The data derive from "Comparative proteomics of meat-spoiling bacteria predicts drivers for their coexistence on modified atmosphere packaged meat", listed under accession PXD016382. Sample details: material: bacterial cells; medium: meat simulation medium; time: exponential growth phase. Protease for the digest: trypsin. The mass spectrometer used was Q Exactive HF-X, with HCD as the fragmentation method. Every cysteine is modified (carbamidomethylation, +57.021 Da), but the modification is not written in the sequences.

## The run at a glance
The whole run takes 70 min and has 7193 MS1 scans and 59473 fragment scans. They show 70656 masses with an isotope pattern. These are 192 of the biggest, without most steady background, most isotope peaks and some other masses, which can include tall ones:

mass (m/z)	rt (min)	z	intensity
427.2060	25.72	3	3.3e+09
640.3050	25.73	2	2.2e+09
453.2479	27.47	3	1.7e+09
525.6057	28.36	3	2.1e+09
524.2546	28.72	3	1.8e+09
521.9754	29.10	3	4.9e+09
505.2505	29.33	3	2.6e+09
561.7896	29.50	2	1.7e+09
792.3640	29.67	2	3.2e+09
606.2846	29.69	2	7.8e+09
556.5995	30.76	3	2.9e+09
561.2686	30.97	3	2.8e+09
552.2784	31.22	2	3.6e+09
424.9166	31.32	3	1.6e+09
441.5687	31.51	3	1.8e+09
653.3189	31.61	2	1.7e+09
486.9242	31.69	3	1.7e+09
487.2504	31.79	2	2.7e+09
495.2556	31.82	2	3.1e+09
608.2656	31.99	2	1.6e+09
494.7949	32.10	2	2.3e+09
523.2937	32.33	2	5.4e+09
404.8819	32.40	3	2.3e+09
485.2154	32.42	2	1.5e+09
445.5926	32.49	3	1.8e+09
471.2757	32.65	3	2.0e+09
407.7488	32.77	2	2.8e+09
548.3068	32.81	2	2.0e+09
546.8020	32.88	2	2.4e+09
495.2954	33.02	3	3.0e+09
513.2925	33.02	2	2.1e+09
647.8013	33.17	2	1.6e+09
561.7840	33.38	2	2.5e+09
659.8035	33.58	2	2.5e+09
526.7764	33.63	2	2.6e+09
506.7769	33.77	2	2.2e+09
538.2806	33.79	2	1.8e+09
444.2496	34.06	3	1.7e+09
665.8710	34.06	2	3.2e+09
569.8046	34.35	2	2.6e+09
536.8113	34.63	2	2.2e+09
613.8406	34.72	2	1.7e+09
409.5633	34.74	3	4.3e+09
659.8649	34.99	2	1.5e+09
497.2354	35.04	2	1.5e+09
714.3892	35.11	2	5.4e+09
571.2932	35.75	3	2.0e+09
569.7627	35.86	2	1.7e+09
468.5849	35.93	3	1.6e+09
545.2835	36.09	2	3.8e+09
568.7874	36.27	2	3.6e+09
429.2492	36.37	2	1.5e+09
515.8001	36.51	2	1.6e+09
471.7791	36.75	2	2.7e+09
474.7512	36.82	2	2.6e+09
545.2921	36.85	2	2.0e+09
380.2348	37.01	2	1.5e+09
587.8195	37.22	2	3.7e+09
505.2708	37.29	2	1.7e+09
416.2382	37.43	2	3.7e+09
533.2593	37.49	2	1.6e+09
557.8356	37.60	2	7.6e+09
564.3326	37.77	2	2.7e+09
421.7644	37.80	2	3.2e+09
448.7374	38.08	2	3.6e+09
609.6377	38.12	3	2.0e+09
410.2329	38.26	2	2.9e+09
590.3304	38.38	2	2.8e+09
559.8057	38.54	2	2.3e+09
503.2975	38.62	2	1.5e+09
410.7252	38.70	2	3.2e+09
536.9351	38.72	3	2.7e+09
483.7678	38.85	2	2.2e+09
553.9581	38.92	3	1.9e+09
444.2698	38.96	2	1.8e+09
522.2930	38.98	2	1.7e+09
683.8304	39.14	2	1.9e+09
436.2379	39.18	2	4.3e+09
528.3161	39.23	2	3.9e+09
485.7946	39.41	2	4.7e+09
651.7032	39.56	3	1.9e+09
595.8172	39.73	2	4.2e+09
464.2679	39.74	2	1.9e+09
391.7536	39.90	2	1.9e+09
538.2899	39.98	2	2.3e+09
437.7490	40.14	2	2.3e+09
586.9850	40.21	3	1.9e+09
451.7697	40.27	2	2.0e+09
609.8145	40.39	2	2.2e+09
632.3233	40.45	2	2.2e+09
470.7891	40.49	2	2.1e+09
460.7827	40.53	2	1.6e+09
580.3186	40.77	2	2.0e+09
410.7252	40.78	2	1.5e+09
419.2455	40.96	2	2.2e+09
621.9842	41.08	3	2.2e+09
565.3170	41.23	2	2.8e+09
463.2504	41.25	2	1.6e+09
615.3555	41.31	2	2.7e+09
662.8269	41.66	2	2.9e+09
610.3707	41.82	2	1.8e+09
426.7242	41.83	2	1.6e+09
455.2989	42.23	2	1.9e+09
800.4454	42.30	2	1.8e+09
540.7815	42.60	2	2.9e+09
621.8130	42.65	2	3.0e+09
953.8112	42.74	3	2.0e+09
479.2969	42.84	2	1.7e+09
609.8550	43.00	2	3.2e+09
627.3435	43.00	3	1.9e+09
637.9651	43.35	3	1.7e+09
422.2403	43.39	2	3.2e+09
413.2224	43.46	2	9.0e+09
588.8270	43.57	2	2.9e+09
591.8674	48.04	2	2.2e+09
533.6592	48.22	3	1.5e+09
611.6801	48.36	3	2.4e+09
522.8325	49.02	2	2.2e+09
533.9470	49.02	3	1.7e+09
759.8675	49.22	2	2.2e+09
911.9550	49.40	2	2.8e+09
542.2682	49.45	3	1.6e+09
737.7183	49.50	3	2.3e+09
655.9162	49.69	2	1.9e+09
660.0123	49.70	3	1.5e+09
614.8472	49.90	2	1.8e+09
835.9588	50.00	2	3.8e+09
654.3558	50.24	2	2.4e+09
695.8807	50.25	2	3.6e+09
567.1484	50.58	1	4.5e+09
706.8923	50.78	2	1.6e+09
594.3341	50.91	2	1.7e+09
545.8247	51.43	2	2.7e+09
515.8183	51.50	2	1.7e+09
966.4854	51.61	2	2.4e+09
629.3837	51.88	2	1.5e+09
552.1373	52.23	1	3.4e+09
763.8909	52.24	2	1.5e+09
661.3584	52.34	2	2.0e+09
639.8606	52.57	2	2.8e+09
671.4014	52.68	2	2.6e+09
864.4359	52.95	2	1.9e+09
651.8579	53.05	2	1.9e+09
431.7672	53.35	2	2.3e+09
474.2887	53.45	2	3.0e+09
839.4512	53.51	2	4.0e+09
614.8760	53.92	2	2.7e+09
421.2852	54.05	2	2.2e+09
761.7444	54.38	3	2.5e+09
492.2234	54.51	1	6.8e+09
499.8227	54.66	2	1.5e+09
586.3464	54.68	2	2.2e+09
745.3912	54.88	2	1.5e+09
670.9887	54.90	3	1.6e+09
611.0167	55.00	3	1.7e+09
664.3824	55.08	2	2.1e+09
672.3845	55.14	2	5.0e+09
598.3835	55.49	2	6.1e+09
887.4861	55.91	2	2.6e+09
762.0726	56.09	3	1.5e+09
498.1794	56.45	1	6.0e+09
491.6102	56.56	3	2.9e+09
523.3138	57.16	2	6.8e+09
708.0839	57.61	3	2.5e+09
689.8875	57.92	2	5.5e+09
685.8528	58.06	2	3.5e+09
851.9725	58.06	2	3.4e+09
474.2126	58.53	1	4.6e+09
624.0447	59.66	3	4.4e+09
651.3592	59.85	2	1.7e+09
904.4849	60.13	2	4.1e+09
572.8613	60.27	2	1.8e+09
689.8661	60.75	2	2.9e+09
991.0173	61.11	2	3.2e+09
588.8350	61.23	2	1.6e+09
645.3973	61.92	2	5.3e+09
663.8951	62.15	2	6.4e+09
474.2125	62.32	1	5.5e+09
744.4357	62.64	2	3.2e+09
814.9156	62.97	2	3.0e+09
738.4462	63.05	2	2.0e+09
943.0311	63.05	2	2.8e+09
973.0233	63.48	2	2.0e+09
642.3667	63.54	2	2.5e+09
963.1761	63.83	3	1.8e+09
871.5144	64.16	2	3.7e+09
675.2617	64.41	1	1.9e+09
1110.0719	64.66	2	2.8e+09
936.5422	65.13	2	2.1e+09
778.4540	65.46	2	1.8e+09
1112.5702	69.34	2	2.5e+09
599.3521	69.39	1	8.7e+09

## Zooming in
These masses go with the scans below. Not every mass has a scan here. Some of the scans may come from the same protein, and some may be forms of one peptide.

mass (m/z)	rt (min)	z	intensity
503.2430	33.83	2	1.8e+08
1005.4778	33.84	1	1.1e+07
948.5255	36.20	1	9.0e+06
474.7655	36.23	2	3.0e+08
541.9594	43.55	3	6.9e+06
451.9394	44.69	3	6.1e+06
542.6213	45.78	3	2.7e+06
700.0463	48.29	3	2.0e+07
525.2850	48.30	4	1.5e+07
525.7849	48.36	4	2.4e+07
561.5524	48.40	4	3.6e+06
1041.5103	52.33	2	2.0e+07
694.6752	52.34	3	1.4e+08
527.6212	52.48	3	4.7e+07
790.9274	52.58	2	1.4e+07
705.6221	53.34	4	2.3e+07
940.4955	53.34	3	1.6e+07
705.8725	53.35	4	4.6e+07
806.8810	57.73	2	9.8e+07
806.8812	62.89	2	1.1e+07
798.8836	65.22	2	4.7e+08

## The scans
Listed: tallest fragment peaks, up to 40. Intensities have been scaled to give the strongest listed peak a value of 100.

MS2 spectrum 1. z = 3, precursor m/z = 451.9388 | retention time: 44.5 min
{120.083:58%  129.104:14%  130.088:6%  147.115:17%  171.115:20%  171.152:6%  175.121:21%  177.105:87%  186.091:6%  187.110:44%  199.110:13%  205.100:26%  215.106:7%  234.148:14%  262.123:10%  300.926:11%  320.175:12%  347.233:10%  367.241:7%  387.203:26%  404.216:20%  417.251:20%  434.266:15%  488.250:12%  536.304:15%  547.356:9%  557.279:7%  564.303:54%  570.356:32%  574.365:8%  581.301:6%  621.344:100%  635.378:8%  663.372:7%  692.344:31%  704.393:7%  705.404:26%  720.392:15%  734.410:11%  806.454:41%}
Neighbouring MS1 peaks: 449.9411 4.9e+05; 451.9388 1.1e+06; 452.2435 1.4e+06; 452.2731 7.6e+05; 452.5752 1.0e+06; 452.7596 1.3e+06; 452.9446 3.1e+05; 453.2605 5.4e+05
Interpreted peaks: none made
Rank 1: unidentified

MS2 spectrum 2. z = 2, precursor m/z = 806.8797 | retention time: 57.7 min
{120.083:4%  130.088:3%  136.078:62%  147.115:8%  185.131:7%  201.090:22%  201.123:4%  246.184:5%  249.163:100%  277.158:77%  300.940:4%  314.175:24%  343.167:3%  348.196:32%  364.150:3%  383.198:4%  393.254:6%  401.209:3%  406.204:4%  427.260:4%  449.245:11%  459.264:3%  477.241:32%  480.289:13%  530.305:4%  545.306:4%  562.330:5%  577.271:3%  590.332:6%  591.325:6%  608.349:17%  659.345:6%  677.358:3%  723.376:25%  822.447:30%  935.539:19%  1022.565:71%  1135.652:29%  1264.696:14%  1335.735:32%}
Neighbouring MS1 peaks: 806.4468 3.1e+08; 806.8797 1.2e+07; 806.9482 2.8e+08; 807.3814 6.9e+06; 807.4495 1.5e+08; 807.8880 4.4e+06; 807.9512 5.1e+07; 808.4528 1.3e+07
Interpreted peaks:
147.115 y1
120.083 F immonium
130.088 y1-NH3
364.150 b3
Rank 1: DTFNTVMENIDWK (60%)

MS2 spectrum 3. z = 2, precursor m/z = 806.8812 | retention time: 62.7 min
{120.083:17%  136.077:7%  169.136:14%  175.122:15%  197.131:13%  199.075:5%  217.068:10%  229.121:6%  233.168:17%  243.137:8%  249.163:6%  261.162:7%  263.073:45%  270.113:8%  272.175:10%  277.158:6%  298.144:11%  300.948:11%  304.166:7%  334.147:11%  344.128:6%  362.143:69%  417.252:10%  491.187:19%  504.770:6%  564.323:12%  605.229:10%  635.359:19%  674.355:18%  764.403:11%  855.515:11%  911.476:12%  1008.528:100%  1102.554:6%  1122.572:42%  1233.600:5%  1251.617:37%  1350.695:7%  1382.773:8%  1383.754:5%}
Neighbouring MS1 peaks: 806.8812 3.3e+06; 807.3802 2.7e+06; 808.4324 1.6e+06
Interpreted peaks:
1008.528 y8
362.143 b3
263.073 b2
1122.572 y9
1251.617 y10
635.359 y5
491.187 b4
120.083 F immonium
233.168 int FL-CO
175.122 y1
911.476 y7
564.323 y4
764.403 y6
334.147 a3
298.144 b3-CH4SO
417.252 y3
605.229 b5
243.137 int LE
304.166 y2
1350.695 y11
261.162 int FL
504.770 y8^2
344.128 b3-H2O
229.121 int VE
199.075 b2-CH4SO
1233.600 y10-H2O
Rank 1: M(+15.99)DVENPFEAFLER (99%)

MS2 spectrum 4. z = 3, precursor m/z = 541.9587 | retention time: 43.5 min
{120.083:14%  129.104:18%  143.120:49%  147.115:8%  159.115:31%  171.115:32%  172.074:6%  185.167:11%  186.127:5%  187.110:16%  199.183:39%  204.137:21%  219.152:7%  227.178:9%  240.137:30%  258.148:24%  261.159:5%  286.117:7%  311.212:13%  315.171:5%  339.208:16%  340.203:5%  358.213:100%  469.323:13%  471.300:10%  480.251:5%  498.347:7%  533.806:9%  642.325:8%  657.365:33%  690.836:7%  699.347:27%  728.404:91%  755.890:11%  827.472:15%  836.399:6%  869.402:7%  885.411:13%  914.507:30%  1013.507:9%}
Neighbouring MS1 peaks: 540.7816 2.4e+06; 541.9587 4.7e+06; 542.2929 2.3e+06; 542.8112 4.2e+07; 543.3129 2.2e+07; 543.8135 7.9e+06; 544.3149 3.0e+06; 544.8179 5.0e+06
Interpreted peaks:
199.183 a2
699.347 y12^2
204.137 y2
129.104 y1-H2O
187.110 y2-NH3
120.083 F immonium
885.411 y7
755.890 y13^2
227.178 b2
1013.507 y8
642.325 y11^2
147.115 y1
286.117 int NGN
690.836 y12-NH3^2
186.127 y2-H2O
315.171 y3-H2O
480.251 y4
Rank 1: LLNGNVKFEEFEGK (99%)
Apparently also in the isolation window: GLSVADALPGGK [z=2] - b2 171.115, b3 258.148, y3 261.159, y4 358.213, y5 471.300, y7 657.365, y8 728.404, y9 827.472, y10 914.507

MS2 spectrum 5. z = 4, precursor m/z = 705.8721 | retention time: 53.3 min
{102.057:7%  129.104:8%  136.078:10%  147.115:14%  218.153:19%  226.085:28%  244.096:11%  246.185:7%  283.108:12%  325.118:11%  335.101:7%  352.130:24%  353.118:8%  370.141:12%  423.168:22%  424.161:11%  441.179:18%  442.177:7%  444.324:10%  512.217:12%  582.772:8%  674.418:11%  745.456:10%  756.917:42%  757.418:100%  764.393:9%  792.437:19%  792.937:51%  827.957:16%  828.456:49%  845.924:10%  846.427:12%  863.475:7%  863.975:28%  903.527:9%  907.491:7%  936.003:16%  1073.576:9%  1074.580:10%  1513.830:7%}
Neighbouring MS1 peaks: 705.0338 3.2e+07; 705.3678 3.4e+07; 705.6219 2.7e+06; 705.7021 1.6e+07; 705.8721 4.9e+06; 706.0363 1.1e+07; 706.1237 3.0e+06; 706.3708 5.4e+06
Interpreted peaks:
147.115 y1
846.427 b15^2 M+1
674.418 y6
136.078 Y immonium
745.456 y7
845.924 b15^2
903.527 y9
764.393 b14^2
129.104 y1-H2O
246.185 y2
102.057 E immonium
Rank 1: VPGIAATKFDHEFNYPESAASIIDVK isolated at M+1 (90%)

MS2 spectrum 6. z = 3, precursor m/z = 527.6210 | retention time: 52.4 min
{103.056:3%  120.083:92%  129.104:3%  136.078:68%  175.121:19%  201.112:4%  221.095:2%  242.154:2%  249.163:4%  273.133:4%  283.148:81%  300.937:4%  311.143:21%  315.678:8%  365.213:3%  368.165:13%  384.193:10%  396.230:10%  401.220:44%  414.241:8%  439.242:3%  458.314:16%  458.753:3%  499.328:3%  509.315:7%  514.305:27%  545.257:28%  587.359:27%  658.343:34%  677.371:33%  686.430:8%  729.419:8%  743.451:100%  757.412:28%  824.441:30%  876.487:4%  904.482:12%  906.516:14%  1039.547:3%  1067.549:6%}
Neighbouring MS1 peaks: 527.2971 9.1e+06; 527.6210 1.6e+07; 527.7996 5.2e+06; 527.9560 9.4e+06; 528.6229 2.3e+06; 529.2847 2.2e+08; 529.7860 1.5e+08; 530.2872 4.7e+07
Interpreted peaks:
120.083 F immonium
283.148 int FY-CO
136.078 Y immonium
401.220 y3
658.343 b5
677.371 y5
824.441 y6
545.257 b4
757.412 b6
514.305 y4
311.143 int FY
175.121 y1
904.482 b7
384.193 y3-NH3
729.419 a6
1067.549 b8
876.487 a7
201.112 y3^2
273.133 b4^2
1039.547 a8
Rank 1: IRCDLVFYLPER (99%)

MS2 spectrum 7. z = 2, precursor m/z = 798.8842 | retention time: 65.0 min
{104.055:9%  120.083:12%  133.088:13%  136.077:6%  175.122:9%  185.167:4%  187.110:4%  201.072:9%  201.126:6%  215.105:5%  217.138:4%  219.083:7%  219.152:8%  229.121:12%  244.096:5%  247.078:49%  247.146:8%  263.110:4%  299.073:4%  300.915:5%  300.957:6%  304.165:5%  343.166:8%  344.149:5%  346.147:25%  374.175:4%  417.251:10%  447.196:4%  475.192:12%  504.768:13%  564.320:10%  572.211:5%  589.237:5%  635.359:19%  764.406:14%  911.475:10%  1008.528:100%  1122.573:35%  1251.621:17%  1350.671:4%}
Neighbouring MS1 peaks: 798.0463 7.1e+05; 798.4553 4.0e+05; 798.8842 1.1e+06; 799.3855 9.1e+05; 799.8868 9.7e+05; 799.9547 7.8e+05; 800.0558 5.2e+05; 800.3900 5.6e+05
Relative to scan 3, this peptide measures about 15.99 Da lighter. Recurring here: scan 3's y4, y5, y6, y7, y8, y8^2, y9 and y10. Moved by the same mass: scan 3's b2 to 247.078, b3 to 346.147, b4 to 475.192, b5 to 589.237.
Interpreted peaks:
1008.528 y8
247.078 b2
1122.573 y9
346.147 b3
635.359 y5
1251.621 y10
764.406 y6
504.768 y8^2
229.121 int VE
475.192 b4
120.083 F immonium
564.320 y4
911.475 y7
417.251 y3
175.122 y1
104.055 M immonium
343.166 int VEN
219.083 a2
201.126 int VE-CO
589.237 b5
344.149 int DVE
304.165 y2
215.105 int DV
244.096 int EN
572.211 b5-NH3
187.110 int DV-CO
447.196 a4
374.175 int PFE
Rank 1: MDVENPFEAFLER (99%)

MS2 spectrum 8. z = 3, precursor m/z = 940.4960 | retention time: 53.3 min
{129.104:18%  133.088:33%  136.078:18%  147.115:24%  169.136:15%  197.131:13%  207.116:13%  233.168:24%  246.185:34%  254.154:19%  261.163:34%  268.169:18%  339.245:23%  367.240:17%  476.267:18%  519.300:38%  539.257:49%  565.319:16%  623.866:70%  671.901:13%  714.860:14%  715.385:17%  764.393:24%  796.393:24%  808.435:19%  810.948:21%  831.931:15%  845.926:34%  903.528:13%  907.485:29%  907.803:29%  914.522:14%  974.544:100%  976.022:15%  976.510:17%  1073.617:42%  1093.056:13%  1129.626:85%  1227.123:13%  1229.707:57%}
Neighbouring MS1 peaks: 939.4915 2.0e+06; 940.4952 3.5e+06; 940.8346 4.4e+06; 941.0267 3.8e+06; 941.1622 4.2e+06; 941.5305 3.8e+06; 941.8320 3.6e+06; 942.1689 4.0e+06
Interpreted peaks:
1129.626 y11
246.185 y2
845.926 b15^2
764.393 b14^2
147.115 y1
339.245 a4
254.154 b3
129.104 y1-H2O
268.169 int PGI
136.078 Y immonium
367.240 b4
565.319 y11^2
169.136 a2
1227.123 y22^2
903.528 y9
197.131 b2
Rank 1: VPGIAATKFDHEFNYPESAASIIDVK (90%)
Apparently also in the isolation window: FLYDLGVVPTKEPFQK [z=2] - b2 261.163, y4 519.300, b4 539.257, b7 808.435, y8 974.544, y9 1073.617, y11 1229.707

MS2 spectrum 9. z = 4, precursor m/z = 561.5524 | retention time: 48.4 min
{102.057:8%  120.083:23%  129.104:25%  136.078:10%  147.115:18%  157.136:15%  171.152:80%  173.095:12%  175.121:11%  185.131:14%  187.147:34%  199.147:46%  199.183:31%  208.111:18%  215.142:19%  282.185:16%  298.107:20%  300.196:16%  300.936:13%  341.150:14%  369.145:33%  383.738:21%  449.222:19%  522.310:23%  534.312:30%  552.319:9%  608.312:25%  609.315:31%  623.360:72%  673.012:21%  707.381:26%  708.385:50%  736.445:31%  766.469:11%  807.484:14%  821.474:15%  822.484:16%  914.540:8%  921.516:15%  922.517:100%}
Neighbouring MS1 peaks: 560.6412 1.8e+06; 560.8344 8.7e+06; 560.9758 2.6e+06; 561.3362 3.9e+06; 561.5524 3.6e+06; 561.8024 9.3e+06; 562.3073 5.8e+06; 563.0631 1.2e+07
Interpreted peaks:
199.183 a2
120.083 F immonium
673.012 y17^3
147.115 y1
822.484 y7
136.078 Y immonium
Rank 1: LLN(+0.98)GNVKFEEFEGKDIYVK (15%); alternatively ATELANGETALLNGKTQLDAGR (10%)

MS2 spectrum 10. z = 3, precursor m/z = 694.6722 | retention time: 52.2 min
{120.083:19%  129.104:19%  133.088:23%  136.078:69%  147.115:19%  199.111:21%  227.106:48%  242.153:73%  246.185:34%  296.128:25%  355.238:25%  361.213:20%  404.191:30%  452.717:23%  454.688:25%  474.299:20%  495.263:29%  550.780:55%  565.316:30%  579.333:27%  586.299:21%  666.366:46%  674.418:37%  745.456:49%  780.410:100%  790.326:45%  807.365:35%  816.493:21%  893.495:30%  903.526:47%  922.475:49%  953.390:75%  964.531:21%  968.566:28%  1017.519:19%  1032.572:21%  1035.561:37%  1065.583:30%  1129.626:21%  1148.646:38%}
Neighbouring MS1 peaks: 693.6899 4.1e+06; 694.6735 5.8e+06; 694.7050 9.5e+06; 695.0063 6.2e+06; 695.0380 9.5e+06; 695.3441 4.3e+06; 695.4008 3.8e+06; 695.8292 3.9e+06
Against scan 8, the neutral mass is about 737.47 Da lighter. Recurring here: scan 8's y1, y2, y9, y11 and y11^2.
Interpreted peaks:
953.390 b7
136.078 Y immonium
745.456 y7
903.526 y9
790.326 b6
674.418 y6
246.185 y2
565.316 y11^2
1129.626 y11
816.493 y8
1032.572 y10
474.299 y4
361.213 y3
129.104 y1-H2O
120.083 F immonium
147.115 y1
Rank 1: FDHEFNYPESAASIIDVK (99%)

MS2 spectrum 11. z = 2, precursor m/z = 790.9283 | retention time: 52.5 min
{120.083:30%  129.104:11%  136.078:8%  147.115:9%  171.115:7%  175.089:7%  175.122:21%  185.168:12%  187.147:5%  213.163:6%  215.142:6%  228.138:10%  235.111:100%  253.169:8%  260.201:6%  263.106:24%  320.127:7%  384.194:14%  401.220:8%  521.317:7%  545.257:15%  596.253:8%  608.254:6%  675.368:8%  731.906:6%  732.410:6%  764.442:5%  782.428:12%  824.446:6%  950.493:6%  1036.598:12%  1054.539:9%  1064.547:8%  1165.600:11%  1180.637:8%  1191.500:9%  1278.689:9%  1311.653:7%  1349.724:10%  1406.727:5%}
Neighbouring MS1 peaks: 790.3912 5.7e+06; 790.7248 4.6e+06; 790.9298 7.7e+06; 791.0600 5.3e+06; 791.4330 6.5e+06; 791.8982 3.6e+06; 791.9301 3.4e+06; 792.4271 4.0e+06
The same neutral mass as scan 6, in a different charge state and at about the same time. Recurring here: that scan's b4, y1, y3 and y6.
Interpreted peaks:
120.083 F immonium
175.122 y1
545.257 b4
384.194 y3-NH3
1036.598 y8
1180.637 b9
401.220 y3
136.078 Y immonium
253.169 b2-NH3
1311.653 y10
824.446 y6
1406.727 b11
Rank 1: IRCDLVFYLPER (90%)

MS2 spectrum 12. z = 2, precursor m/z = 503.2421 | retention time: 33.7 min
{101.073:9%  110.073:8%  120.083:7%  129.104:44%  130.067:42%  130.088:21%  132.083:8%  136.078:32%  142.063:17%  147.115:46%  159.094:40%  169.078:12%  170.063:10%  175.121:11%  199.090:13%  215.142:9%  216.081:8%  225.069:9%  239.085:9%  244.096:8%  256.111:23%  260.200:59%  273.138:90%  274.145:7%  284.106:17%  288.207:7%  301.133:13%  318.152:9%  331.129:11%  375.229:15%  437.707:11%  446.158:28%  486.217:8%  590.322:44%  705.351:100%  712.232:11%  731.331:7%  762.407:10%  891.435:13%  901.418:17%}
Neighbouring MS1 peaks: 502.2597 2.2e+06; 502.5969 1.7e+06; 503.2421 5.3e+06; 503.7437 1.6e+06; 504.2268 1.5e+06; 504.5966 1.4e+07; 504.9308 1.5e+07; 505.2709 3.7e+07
Interpreted peaks:
705.351 y6
273.138 a2
260.200 y2
147.115 y1
129.104 y1-H2O
590.322 y5
159.094 W immonium
446.158 int DSQD
130.088 y1-NH3
284.106 b2-NH3
375.229 y3
301.133 b2
891.435 y7
437.707 y7-NH3^2
331.129 int DSQ
101.073 Q immonium
244.096 int QD
Rank 1: NWDSQDIK (99%)

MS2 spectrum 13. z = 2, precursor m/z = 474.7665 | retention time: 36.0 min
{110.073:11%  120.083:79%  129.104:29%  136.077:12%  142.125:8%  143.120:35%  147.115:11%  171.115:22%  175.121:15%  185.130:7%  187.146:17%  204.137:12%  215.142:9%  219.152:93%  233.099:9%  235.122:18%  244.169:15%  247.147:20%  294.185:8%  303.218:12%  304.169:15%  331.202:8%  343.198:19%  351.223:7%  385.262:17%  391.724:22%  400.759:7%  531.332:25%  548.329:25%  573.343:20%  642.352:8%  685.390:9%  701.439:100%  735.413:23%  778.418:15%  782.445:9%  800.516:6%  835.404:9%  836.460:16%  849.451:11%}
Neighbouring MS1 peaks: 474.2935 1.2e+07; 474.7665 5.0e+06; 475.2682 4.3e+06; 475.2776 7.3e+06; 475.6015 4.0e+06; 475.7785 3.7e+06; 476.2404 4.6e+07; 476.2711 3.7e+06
Interpreted peaks:
120.083 F immonium
143.120 a2
129.104 y1-H2O
171.115 b2
778.418 y7
147.115 y1
849.451 y8
294.185 y2
Rank 1: VANGDVVFK (99%)

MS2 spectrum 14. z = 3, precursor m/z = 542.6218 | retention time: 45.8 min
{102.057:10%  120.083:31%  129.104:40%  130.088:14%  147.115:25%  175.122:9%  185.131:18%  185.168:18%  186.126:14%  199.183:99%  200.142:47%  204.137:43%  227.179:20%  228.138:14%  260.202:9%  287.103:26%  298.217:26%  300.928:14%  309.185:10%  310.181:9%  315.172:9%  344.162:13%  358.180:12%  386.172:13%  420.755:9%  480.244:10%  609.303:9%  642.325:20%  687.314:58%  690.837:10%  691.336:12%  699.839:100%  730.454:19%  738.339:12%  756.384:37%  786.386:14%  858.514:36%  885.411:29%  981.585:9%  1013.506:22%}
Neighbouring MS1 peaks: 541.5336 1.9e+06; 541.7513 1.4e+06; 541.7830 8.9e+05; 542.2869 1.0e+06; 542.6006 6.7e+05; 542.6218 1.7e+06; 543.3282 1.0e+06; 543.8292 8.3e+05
Interpreted peaks:
699.839 y12^2
199.183 a2
204.137 y2
129.104 y1-H2O
756.384 y13^2
120.083 F immonium
885.411 y7
287.103 int N(+0.98)GN
147.115 y1
1013.506 y8
227.179 b2
642.325 y11^2
186.126 y2-H2O
130.088 y1-NH3
386.172 int N(+0.98)GNV
691.336 y12-H2O^2 M+1
738.339 y6
102.057 E immonium
690.837 y12-H2O^2
315.172 y3-H2O
Rank 1: LLN(+0.98)GNVKFEEFEGK isolated at M+1 (90%)

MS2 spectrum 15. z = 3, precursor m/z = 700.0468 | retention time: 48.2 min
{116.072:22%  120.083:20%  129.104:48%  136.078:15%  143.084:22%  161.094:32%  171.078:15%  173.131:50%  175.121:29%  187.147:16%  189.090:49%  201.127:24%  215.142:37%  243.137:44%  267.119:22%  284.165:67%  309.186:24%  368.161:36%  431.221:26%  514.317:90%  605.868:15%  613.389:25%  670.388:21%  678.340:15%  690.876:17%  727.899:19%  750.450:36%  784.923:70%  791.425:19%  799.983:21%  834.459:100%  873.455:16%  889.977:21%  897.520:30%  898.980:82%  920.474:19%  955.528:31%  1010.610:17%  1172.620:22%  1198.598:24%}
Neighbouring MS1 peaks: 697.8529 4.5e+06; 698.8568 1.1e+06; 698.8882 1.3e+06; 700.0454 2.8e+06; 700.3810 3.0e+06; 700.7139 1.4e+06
Interpreted peaks:
834.459 y14^2
514.317 y4
898.980 y15^2
784.923 y13^2
284.165 b3-H2O
173.131 int SL-CO
189.090 b2
243.137 int IE
215.142 int TI
750.450 y6
161.094 a2
955.528 y16^2
897.520 y7
175.121 y1
431.221 b4
613.389 y5
201.127 int SL
670.388 y11^2
889.977 y15-H2O^2
120.083 F immonium
727.899 y12^2
1010.610 y8
187.147 int TI-CO
171.078 b2-H2O
605.868 y10^2
Rank 1: STIEVNDESLLFHVPNKR (99%)

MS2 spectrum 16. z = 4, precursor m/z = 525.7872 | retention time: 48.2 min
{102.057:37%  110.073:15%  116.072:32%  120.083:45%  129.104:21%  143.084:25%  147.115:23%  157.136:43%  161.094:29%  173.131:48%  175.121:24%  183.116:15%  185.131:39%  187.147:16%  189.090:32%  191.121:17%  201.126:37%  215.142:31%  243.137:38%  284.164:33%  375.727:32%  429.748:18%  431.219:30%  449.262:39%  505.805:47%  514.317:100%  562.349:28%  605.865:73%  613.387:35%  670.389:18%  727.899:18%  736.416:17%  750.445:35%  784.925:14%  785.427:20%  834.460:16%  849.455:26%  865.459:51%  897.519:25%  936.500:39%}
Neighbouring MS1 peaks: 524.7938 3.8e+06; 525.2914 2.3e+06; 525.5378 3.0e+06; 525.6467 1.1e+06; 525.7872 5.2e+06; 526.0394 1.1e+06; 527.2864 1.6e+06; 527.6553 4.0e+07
Interpreted peaks:
514.317 y4
605.865 y10^2
173.131 int SL-CO
505.805 y8^2
120.083 F immonium
449.262 y7^2
243.137 int IE
102.057 E immonium
201.126 int SL
613.387 y5
750.445 y6
284.164 b3-H2O
375.727 y6^2
189.090 b2
215.142 int TI
431.219 b4
161.094 a2
562.349 y9^2
897.519 y7
175.121 y1
785.427 y13^2 M+1
670.389 y11^2
727.899 y12^2
187.147 int TI-CO
834.460 y14^2
110.073 H immonium
183.116 int SL-H2O
784.925 y13^2
Rank 1: STIEVNDESLLFHVPNKR isolated at M+2 (99%)

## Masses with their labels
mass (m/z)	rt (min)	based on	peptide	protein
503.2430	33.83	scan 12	NWDSQDIK	Adhesin domain-containing protein (A0A7Z8G5Q1)
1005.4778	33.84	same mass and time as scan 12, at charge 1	NWDSQDIK	Adhesin domain-containing protein (A0A7Z8G5Q1)
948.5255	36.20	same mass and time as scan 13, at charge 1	VANGDVVFK	Adhesin domain-containing protein (A0A7Z8G5Q1)
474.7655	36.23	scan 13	VANGDVVFK	Adhesin domain-containing protein (A0A7Z8G5Q1)
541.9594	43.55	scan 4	LLNGNVKFEEFEGK	Adhesin domain-containing protein (A0A7Z8G5Q1)
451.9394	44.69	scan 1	not assigned	-
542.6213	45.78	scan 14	LLN(+0.98)GNVKFEEFEGK isolated at M+1	Adhesin domain-containing protein (A0A7Z8G5Q1)
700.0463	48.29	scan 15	STIEVNDESLLFHVPNKR	Adhesin domain-containing protein (A0A7Z8G5Q1)
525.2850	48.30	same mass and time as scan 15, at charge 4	STIEVNDESLLFHVPNKR	Adhesin domain-containing protein (A0A7Z8G5Q1)
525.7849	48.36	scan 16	STIEVNDESLLFHVPNKR isolated at M+2	Adhesin domain-containing protein (A0A7Z8G5Q1)
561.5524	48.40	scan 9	LLN(+0.98)GNVKFEEFEGKDIYVK (only a guess)	Adhesin domain-containing protein (A0A7Z8G5Q1), if the peptide is right
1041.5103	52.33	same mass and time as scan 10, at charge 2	FDHEFNYPESAASIIDVK	Adhesin domain-containing protein (A0A7Z8G5Q1)
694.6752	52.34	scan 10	FDHEFNYPESAASIIDVK	Adhesin domain-containing protein (A0A7Z8G5Q1)
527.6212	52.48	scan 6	IRCDLVFYLPER	Adhesin domain-containing protein (A0A7Z8G5Q1)
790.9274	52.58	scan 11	IRCDLVFYLPER	Adhesin domain-containing protein (A0A7Z8G5Q1)
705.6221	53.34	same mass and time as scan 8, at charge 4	VPGIAATKFDHEFNYPESAASIIDVK	Adhesin domain-containing protein (A0A7Z8G5Q1)
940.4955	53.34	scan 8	VPGIAATKFDHEFNYPESAASIIDVK	Adhesin domain-containing protein (A0A7Z8G5Q1)
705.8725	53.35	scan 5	VPGIAATKFDHEFNYPESAASIIDVK isolated at M+1	Adhesin domain-containing protein (A0A7Z8G5Q1)
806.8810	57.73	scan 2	DTFNTVMENIDWK (uncertain)	Adhesin domain-containing protein (A0A7Z8G5Q1), if the peptide is right
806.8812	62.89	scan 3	M(+15.99)DVENPFEAFLER	Adhesin domain-containing protein (A0A7Z8G5Q1)
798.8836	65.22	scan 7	MDVENPFEAFLER	Adhesin domain-containing protein (A0A7Z8G5Q1)

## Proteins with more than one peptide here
- Scans 3, 4, 5, 6, 7, 8, 10, 11, 12, 13, 14, 15 and 16: 8 peptides of Adhesin domain-containing protein (CKN69_00425, A0A7Z8G5Q1). These scans cover residues 247-289, 300-342 and 351-364 of its 523 residues. Scans 2 and 9 may belong here too.